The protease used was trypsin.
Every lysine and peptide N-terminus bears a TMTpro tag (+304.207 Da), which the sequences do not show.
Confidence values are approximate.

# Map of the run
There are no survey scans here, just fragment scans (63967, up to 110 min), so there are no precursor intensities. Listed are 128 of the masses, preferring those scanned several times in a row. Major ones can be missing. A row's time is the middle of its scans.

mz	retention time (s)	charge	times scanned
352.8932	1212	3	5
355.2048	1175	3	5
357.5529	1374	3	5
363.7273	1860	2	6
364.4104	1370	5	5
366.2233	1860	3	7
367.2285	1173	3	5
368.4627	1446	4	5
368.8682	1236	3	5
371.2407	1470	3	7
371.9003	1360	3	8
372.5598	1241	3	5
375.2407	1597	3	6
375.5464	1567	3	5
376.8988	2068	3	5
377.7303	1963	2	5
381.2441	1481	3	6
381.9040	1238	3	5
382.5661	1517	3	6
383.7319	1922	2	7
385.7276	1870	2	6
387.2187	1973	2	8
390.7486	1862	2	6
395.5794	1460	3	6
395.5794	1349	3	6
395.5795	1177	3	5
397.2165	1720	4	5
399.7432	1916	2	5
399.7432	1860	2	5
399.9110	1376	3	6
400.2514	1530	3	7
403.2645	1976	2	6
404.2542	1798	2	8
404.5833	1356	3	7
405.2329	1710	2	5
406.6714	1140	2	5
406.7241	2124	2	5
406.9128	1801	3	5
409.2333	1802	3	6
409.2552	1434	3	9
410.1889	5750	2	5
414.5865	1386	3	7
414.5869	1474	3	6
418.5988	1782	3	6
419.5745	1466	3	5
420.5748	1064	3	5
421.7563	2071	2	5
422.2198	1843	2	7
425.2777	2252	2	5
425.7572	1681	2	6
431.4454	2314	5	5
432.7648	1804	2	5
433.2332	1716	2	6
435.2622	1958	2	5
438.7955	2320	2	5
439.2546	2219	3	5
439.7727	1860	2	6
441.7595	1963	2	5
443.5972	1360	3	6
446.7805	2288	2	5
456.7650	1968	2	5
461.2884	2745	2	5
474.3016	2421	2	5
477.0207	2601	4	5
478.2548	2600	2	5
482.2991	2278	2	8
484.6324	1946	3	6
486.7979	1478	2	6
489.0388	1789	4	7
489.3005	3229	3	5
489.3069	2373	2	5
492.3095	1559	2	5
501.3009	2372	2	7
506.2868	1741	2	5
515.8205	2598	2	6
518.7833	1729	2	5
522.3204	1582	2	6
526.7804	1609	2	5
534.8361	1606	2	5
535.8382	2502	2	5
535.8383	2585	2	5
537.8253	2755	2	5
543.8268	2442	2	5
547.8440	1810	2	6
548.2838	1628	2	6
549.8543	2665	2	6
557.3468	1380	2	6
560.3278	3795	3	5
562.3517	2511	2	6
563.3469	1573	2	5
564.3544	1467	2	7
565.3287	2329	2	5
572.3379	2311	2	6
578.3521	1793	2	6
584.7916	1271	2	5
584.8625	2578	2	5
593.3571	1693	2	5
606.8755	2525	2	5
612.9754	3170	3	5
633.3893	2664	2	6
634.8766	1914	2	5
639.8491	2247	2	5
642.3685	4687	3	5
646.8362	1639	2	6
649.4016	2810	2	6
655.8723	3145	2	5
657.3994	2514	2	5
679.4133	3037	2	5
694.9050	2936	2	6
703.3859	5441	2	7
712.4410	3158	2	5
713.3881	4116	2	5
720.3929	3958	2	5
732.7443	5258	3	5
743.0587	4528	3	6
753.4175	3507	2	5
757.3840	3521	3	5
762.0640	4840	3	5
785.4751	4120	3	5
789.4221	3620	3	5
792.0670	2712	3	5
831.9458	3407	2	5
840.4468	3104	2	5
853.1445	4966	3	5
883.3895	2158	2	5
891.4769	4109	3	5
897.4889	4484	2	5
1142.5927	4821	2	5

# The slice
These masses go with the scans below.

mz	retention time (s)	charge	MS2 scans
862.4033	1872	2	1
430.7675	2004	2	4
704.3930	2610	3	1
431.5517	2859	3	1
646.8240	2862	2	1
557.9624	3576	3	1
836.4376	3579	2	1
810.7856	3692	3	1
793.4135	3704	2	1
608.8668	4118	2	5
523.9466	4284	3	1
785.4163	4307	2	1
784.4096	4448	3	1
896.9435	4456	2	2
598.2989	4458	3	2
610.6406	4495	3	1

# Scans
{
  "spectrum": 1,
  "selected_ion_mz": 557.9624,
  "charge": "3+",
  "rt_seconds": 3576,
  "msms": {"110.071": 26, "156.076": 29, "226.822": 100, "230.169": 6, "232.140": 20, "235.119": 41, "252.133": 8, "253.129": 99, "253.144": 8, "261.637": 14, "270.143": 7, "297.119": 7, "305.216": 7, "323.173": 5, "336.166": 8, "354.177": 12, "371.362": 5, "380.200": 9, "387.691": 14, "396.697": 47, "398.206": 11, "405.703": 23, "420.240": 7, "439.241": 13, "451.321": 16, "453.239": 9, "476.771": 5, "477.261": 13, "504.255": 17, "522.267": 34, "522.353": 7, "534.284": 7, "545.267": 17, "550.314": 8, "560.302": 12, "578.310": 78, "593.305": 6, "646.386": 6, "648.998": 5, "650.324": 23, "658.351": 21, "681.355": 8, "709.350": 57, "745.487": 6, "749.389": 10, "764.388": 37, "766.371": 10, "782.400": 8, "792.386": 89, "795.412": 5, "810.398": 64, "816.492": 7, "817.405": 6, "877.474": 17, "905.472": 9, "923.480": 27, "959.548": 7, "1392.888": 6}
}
Peptide candidates:
1. DGTMTLVGAPATPH: 99%
Fragment matches:
- y1, 156.076
- y2, 253.129
- y3, 354.177
- y5, 522.267
- y5++, 261.637
- y6, 593.305
- y7, 650.324
- y8, 749.389
- b1, 420.240
- b2, 477.261
- b3, 578.310
- b4, 709.350
- b5, 810.398
- b6, 923.480
- y2-H2O, 235.119
- y3-H2O, 336.166
- y5-H2O, 504.255
- b3-H2O, 560.302
- b5-H2O, 792.386
- b6-H2O, 905.472
- a3, 550.314
- a4, 681.355
- a5, 782.400
- internal-PAT-H2O, 252.133
- internal-PAT, 270.143
- immonium H, 110.071
- whole tag, 305.216

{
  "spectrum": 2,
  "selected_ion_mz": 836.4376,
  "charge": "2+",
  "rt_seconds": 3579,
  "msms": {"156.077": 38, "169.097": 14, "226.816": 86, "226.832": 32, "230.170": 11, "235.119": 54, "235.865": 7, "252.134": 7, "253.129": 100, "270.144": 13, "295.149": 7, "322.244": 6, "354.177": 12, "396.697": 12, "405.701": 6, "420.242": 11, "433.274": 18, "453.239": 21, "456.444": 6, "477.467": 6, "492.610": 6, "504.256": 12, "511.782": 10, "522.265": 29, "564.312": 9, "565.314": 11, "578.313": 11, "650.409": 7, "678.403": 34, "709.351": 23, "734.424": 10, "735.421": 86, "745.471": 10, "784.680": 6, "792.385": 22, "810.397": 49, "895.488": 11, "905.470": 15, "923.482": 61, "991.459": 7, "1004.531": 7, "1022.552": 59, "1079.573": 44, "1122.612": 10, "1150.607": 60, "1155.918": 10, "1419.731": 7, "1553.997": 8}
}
The same neutral mass as scan 1, at another charge and at about the same time. Shared peaks include that scan's b3, b4, b5, b6, y1, y2, y3 and y5.
Peptide candidates:
1. DGTMTLVGAPATPH: 99%
Fragment matches:
- y1, 156.077
- y2, 253.129
- y3, 354.177
- y5, 522.265
- b1, 420.242
- b3, 578.313
- b4, 709.351
- b5, 810.397
- b6, 923.482
- b7, 1022.552
- b8, 1079.573
- b9, 1150.607
- y2-H2O, 235.119
- y5-H2O, 504.256
- b5-H2O, 792.385
- b6-H2O, 905.470
- b7-H2O, 1004.531
- a6, 895.488
- a9, 1122.612
- internal-AP, 169.097
- internal-PAT-H2O, 252.134
- internal-PAT, 270.144

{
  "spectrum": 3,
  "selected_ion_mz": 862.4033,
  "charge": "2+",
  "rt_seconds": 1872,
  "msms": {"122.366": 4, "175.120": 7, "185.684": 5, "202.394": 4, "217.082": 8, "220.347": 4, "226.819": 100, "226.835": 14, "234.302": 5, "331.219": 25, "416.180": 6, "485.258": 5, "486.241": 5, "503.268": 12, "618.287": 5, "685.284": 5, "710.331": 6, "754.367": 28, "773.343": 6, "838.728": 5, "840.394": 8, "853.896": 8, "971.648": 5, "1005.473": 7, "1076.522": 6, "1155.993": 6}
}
Peptide candidates: none found

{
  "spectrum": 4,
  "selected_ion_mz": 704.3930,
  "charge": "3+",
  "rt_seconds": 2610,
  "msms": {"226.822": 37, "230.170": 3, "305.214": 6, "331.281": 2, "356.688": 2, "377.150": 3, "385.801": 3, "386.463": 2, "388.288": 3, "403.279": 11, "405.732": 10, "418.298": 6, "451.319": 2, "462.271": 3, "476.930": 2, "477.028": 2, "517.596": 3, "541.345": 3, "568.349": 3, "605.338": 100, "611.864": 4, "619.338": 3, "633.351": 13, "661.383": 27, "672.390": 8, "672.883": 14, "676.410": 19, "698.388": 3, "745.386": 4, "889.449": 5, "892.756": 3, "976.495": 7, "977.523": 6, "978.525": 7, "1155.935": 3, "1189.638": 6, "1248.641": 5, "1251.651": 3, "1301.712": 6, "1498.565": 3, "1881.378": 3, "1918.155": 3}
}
Peptide candidates:
1. RHPDLVISSQGSNQLR: 90%
Fragment matches:
- y8, 889.449
- y12, 1301.712
- b4++, 405.732
- b5++, 462.271
- b7++, 568.349
- b8++, 611.864
- parent-H2O+++, 698.388
- whole tag, 305.214

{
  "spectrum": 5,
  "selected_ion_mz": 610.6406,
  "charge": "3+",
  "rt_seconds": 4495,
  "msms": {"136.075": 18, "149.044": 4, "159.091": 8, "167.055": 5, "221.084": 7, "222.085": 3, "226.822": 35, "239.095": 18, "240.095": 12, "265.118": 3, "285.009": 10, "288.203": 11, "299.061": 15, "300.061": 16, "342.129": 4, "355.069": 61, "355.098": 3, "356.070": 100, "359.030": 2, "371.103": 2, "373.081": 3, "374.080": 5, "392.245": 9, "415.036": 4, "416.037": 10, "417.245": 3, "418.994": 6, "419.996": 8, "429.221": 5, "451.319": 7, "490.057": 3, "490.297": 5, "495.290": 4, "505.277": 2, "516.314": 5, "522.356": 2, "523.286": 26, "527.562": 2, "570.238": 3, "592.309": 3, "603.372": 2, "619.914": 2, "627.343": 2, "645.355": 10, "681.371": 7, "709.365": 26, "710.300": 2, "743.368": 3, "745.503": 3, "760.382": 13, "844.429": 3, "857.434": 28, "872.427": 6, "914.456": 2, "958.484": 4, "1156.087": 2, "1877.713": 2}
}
Peptide candidates:
1. SMWYTPDEVEIR: 99%
Fragment matches:
- y2, 288.203
- y3, 417.245
- y4, 516.314
- y5, 645.355
- y6, 760.382
- y7, 857.434
- y7++, 429.221
- y8, 958.484
- b1, 392.245
- b2, 523.286
- b3, 709.365
- b4, 872.427
- y5-H2O, 627.343
- b2-H2O, 505.277
- a2, 495.290
- a3, 681.371
- a4, 844.429
- internal-PDE, 342.129
- internal-PDEVE, 570.238
- immonium Y, 136.075
- immonium W, 159.091

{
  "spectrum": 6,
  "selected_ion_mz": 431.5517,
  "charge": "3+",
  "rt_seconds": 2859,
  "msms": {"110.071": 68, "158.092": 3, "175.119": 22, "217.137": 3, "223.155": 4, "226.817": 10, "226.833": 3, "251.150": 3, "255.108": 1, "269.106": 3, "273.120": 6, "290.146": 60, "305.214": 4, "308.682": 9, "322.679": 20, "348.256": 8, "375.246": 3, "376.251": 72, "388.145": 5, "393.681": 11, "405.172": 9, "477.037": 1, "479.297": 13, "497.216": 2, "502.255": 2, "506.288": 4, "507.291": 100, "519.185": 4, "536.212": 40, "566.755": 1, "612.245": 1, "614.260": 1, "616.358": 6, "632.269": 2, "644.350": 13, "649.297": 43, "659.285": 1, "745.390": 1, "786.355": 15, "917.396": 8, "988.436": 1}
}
Peptide candidates:
1. AMHLMDDR: 99%
Fragment matches:
- y1, 175.119
- y2, 290.146
- y3, 405.172
- y4, 536.212
- y5, 649.297
- y6, 786.355
- y6++, 393.681
- y7, 917.396
- b1, 376.251
- b2, 507.291
- b3, 644.350
- b3++, 322.679
- b6++, 502.255
- y1-NH3, 158.092
- y2-NH3, 273.120
- y3-NH3, 388.145
- y4-NH3, 519.185
- y5-NH3, 632.269
- a1, 348.256
- a2, 479.297
- a3, 616.358
- internal-HL-CO, 223.155
- internal-HL, 251.150
- internal-MH, 269.106
- internal-HLMD, 497.216
- immonium H, 110.071
- whole tag, 305.214

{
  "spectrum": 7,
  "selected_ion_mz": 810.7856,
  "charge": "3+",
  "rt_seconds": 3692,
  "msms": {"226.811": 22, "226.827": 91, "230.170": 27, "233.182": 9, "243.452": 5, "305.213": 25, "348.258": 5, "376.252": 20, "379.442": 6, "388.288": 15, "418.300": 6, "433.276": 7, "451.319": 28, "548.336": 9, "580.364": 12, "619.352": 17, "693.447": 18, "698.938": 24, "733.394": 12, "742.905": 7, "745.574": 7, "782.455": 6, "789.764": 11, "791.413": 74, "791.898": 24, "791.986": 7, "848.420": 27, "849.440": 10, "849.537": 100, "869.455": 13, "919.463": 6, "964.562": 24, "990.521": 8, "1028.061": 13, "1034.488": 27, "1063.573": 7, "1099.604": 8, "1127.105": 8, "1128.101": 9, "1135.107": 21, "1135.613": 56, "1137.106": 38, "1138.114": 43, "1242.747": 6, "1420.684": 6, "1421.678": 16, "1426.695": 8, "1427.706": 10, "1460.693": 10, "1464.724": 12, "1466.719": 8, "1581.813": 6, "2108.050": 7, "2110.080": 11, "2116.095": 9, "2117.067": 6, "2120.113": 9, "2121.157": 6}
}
Peptide candidates:
1. AGWNDADKN(deam)GVLEK: 99%
Fragment matches:
- y1, 451.319
- y2, 580.364
- y3, 693.447
- y5, 849.537
- y6, 964.562
- y7++, 698.938
- y13++, 1028.061
- b1, 376.252
- b2, 433.276
- b3, 619.352
- b4, 733.394
- b5, 848.420
- b6, 919.463
- b7, 1034.488
- b9, 1581.813
- b9++, 791.413
- b11++, 869.455
- b13++, 990.521
- a1, 348.258
- internal-DK, 548.336
- whole tag, 305.213

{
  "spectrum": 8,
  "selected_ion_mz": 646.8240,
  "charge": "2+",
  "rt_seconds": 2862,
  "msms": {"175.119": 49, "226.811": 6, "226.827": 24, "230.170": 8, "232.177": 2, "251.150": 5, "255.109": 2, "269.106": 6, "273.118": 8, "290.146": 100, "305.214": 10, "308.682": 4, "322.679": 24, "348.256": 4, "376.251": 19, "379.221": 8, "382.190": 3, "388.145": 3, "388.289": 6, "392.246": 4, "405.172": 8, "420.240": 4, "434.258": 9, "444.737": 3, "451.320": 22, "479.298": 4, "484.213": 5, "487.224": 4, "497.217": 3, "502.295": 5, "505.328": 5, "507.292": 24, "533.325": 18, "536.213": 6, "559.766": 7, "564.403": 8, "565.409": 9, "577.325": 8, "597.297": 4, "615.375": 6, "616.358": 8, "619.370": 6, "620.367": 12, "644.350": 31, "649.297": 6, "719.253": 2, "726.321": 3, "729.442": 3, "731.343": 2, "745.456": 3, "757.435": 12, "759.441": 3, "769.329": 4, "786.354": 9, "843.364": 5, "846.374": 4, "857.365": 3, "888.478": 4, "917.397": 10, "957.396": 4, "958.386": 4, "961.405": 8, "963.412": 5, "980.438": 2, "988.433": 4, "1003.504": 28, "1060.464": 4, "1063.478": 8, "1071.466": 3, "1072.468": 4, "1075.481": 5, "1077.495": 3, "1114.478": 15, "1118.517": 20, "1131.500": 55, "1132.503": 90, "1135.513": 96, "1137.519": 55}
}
The same neutral mass as scan 6, at another charge and at about the same time. Recurring here: that scan's b3, y1, y2, y3, y4, y5, y6 and y7.
Peptide candidates:
1. AMHLMDDR: 99%
Fragment matches:
- y1, 175.119
- y2, 290.146
- y3, 405.172
- y4, 536.213
- y5, 649.297
- y6, 786.354
- y7, 917.397
- b1, 376.251
- b2, 507.292
- b3, 644.350
- b4, 757.435
- b4++, 379.221
- b5, 888.478
- b5++, 444.737
- b6, 1003.504
- b7++, 559.766
- y2-NH3, 273.118
- y3-NH3, 388.145
- y6-NH3, 769.329
- a1, 348.256
- a2, 479.298
- a3, 616.358
- a4, 729.442
- internal-MHL, 382.190
- internal-HLMD, 497.217
- whole tag, 305.214

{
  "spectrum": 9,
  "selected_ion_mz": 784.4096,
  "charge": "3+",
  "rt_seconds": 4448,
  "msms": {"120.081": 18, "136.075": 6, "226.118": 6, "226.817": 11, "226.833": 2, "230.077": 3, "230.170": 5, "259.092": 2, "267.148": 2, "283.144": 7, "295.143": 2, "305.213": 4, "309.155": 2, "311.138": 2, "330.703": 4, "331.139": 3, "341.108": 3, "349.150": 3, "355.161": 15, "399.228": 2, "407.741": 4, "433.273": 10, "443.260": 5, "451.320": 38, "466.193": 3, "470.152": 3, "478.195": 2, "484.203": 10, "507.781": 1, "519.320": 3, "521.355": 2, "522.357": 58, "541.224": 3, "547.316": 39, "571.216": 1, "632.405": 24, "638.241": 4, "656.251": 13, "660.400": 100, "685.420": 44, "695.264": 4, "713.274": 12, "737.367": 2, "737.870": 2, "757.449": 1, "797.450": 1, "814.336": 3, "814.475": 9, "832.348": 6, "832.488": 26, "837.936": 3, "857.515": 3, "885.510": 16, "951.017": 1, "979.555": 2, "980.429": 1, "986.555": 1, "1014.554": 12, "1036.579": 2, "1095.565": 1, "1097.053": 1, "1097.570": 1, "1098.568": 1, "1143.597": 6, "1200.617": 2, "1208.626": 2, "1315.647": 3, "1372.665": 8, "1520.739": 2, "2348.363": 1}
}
Peptide candidates:
1. QNLPGAEEGDGFFYAK: 99%
Fragment matches:
- y1, 451.320
- y2, 522.357
- y3, 685.420
- y4, 832.488
- y5, 979.555
- y6, 1036.579
- y8, 1208.626
- b1, 433.273
- b2, 547.316
- b3, 660.400
- b4, 757.449
- b5, 814.475
- b6, 885.510
- b7, 1014.554
- b8, 1143.597
- b9, 1200.617
- b10, 1315.647
- b11, 1372.665
- b5-NH3, 797.450
- a2, 519.320
- a3, 632.405
- a6, 857.515
- a7, 986.555
- internal-PGA, 226.118
- internal-GDG, 230.077
- internal-EE, 259.092
- internal-FF-CO, 267.148
- internal-FY-CO, 283.144
- internal-FF, 295.143
- internal-FY, 311.138
- internal-PGAE, 355.161
- internal-PGAEE, 484.203
- internal-PGAEEG, 541.224
- immonium F, 120.081
- immonium Y, 136.075
- whole tag, 305.213

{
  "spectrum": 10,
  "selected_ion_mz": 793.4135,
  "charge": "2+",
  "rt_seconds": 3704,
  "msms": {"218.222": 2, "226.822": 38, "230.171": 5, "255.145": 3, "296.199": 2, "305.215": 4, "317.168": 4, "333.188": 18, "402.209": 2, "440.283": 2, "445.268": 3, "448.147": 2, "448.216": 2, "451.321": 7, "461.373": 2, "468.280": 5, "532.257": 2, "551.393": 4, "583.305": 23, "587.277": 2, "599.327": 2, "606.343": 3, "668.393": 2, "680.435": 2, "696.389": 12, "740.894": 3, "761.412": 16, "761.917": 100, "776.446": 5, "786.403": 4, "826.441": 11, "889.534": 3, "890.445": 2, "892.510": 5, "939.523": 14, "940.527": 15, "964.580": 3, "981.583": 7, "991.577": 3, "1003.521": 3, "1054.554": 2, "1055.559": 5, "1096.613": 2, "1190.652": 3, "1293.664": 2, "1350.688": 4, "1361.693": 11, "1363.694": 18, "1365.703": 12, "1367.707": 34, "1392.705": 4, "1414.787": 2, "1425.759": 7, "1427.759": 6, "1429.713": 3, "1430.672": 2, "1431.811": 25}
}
Peptide candidates:
1. YDIPVVM(ox)DSAR: 99%
Fragment matches:
- y3, 333.188
- y4, 448.216
- y8, 890.445
- y9, 1003.521
- b1, 468.280
- b2, 583.305
- b3, 696.389
- b5, 892.510
- b6, 991.577
- y8-CH4SO, 826.441
- y9-CH4SO, 939.523
- y10-CH4SO, 1054.554
- a1, 440.283
- a3, 668.393
- parent-CH4SO++, 761.412
- whole tag, 305.215
- y9-CH4SO M+1, 940.527

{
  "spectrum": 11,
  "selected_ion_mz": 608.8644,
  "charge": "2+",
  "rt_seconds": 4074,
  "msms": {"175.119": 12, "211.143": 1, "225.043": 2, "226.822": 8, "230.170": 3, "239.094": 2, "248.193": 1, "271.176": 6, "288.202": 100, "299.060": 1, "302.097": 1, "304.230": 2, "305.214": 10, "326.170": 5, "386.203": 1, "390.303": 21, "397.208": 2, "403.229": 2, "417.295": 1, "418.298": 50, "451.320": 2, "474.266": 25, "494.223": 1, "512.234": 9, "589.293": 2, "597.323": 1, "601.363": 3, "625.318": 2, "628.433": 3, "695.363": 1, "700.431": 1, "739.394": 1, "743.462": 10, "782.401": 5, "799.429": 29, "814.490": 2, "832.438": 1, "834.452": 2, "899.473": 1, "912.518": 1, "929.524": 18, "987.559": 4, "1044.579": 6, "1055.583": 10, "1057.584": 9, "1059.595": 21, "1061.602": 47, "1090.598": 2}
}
Peptide candidates:
1. IPLDADLR: 99%
Fragment matches:
- y1, 175.119
- y2, 288.202
- y3, 403.229
- y4, 474.266
- y5, 589.293
- y7, 799.429
- b1, 418.298
- b3, 628.433
- b4, 743.462
- b5, 814.490
- b6, 929.524
- y2-NH3, 271.176
- y3-NH3, 386.203
- y7-NH3, 782.401
- a1, 390.303
- internal-PL, 211.143
- internal-DAD, 302.097
- internal-PLD, 326.170
- internal-PLDA, 397.208
- internal-PLDAD, 512.234
- internal-PLDADL, 625.318
- whole tag, 305.214

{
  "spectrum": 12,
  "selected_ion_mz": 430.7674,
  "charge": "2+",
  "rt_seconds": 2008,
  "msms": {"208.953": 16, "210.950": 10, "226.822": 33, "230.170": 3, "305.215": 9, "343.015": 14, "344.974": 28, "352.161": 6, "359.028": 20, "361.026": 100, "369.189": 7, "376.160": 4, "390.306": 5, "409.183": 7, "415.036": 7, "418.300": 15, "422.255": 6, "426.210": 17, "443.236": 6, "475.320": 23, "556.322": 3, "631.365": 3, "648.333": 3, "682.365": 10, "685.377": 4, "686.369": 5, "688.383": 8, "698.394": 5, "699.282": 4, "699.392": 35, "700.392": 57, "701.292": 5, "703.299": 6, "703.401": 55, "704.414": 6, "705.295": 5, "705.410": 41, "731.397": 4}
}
Peptide candidates: no confident match

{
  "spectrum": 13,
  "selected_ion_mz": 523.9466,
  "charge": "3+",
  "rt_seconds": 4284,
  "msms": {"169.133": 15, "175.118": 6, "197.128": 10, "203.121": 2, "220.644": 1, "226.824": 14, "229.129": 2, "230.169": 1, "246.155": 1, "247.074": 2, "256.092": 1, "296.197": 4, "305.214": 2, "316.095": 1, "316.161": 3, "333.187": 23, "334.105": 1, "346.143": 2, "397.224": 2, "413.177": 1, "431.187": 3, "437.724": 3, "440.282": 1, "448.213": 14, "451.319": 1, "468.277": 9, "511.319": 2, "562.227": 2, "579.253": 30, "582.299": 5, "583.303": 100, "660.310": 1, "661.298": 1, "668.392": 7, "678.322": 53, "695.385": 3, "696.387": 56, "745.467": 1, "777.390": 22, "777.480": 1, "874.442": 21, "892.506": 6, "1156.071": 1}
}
Relative to scan 10, the neutral mass is about 15.99 Da lighter. The peaks in common include scan 10's b1, b2, b3, b5, y3 and y4. Moved by the same mass: that scan's y8 to 874.442.
Peptide candidates:
1. YDIPVVMDSAR: 99%
Fragment matches:
- y1, 175.118
- y2, 246.155
- y3, 333.187
- y4, 448.213
- y5, 579.253
- y6, 678.322
- y7, 777.390
- y8, 874.442
- y8++, 437.724
- b1, 468.277
- b2, 583.303
- b3, 696.387
- b5, 892.506
- y2-NH3, 229.129
- y3-NH3, 316.161
- y4-NH3, 431.187
- y5-NH3, 562.227
- y6-H2O, 660.310
- y6-NH3, 661.298
- a1, 440.282
- a3, 668.392
- internal-PV-CO, 169.133
- internal-PV, 197.128
- internal-MD, 247.074
- internal-PVV, 296.197
- internal-MDS-H2O, 316.095
- internal-MDS, 334.105
- internal-VMD, 346.143
- whole tag, 305.214

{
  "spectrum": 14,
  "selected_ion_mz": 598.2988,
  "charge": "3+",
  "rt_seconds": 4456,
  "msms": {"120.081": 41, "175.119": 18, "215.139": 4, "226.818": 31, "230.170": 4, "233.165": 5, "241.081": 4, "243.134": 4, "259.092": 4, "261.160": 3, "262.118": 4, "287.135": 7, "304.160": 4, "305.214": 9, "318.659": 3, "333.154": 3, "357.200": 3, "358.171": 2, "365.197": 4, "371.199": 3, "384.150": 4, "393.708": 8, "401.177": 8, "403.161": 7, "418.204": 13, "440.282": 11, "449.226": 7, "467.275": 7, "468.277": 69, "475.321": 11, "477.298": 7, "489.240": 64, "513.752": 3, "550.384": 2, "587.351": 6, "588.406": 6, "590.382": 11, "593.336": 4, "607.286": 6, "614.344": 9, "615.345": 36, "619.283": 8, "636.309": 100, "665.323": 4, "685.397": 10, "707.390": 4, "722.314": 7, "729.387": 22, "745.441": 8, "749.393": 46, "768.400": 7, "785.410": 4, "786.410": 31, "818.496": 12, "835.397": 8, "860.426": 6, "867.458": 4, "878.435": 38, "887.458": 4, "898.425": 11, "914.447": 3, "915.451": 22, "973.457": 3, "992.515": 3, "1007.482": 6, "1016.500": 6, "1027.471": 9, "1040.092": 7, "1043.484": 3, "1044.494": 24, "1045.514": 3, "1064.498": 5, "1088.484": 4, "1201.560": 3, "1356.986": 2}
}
Peptide candidates:
1. YFNGEELFANER: 99%
Fragment matches:
- y1, 175.119
- y2, 304.160
- y3, 418.204
- y4, 489.240
- y5, 636.309
- y5++, 318.659
- y6, 749.393
- y7, 878.435
- y8, 1007.482
- y9, 1064.498
- b1, 468.277
- b2, 615.345
- b3, 729.387
- b4, 786.410
- b5, 915.451
- b6, 1044.494
- y2-NH3, 287.135
- y3-NH3, 401.177
- y5-NH3, 619.283
- y7-H2O, 860.426
- b4-H2O, 768.400
- b5-NH3, 898.425
- b6-NH3, 1027.471
- a1, 440.282
- a2, 587.351
- a5, 887.458
- a6, 1016.500
- internal-EL-CO, 215.139
- internal-LF-CO, 233.165
- internal-EE-H2O, 241.081
- internal-EL, 243.134
- internal-EE, 259.092
- internal-LF, 261.160
- internal-FN, 262.118
- internal-FAN, 333.154
- immonium F, 120.081
- whole tag, 305.214

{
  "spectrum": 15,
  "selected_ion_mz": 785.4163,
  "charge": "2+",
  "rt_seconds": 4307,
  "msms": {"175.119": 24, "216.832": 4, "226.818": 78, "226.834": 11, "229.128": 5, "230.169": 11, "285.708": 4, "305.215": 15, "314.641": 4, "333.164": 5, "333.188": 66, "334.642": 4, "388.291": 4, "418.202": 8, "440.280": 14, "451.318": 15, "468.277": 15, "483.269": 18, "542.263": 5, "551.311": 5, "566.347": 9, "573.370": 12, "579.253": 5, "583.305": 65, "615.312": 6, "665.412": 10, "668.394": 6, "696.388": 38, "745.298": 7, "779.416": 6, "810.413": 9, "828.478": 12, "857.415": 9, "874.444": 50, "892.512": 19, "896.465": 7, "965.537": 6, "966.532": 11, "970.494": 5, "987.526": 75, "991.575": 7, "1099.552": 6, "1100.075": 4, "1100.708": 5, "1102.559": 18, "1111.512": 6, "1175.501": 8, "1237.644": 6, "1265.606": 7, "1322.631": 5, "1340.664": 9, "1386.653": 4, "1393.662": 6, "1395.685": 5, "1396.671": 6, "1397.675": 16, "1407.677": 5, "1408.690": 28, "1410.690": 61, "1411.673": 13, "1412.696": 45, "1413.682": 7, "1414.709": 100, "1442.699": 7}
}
The same neutral mass as scan 13, at another charge and at about the same time. The peaks in common include scan 13's b1, b2, b3, b5, y1, y3, y5 and y8.
Peptide candidates:
1. YDIPVVMDSAR: 99%
Fragment matches:
- y1, 175.119
- y3, 333.188
- y5, 579.253
- y8, 874.444
- y9, 987.526
- y10, 1102.559
- b1, 468.277
- b2, 583.305
- b3, 696.388
- b5, 892.512
- b6, 991.575
- b8, 1237.644
- y2-NH3, 229.128
- y8-NH3, 857.415
- y9-NH3, 970.494
- a1, 440.280
- a3, 668.394
- internal-PVVMD, 542.263
- whole tag, 305.215
Likely co-fragmented peptide: YM(ox)PESMDIVHYVDK [z=3] - y1 451.318, y2 566.347, b2 615.312, y3 665.412, y4 828.478, y5 965.537, b9 1386.653

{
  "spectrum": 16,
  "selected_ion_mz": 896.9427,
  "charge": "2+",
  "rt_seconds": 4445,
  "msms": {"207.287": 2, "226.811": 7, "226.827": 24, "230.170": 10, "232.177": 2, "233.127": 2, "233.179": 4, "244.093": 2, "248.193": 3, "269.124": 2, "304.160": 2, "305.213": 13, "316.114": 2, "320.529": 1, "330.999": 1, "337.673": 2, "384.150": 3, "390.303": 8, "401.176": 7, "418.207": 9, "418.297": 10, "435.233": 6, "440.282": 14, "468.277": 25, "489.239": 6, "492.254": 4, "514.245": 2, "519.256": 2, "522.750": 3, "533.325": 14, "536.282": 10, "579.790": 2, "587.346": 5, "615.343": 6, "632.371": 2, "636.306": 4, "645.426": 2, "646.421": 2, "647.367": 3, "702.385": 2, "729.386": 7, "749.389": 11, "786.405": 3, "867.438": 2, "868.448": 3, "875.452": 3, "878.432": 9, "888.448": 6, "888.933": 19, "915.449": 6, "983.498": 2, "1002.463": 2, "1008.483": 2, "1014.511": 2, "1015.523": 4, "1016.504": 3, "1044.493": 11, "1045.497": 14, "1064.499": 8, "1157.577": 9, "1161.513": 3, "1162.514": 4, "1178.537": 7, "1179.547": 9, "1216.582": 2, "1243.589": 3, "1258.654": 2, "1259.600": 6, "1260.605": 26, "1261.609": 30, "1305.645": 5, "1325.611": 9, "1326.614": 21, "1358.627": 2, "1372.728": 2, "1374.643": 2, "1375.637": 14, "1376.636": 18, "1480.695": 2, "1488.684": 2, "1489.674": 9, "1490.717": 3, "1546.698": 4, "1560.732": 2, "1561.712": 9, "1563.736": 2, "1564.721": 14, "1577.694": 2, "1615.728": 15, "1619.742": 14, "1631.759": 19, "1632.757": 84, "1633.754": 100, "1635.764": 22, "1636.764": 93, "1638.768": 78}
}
Same neutral mass as scan 14, in a different charge state and at about the same time. Recurring here: that scan's b6, y2, y3, y4, y5, y6, y7 and y9.
Peptide candidates:
1. YFNGEELFANER: 99%
Fragment matches:
- y2, 304.160
- y3, 418.207
- y4, 489.239
- y5, 636.306
- y6, 749.389
- y7, 878.432
- y9, 1064.499
- y10, 1178.537
- y11, 1325.611
- b1, 468.277
- b2, 615.343
- b3, 729.386
- b4, 786.405
- b5, 915.449
- b6, 1044.493
- b7, 1157.577
- y3-NH3, 401.176
- y10-NH3, 1161.513
- a1, 440.282
- a2, 587.346
- whole tag, 305.213
- b6 M+1, 1045.497
- y10 M+1, 1179.547

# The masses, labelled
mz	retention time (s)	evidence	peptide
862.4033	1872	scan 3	unknown
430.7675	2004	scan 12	unknown
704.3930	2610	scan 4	RHPDLVISSQGSNQLR
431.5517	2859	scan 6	AMHLMDDR
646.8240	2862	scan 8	AMHLMDDR
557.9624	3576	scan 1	DGTMTLVGAPATPH
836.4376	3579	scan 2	DGTMTLVGAPATPH
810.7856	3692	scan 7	AGWNDADKN(deam)GVLEK
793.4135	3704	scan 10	YDIPVVM(ox)DSAR
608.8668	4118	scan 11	IPLDADLR
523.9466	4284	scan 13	YDIPVVMDSAR
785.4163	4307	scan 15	YDIPVVMDSAR
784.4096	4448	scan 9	QNLPGAEEGDGFFYAK
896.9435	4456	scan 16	YFNGEELFANER
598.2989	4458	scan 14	YFNGEELFANER
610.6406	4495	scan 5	SMWYTPDEVEIR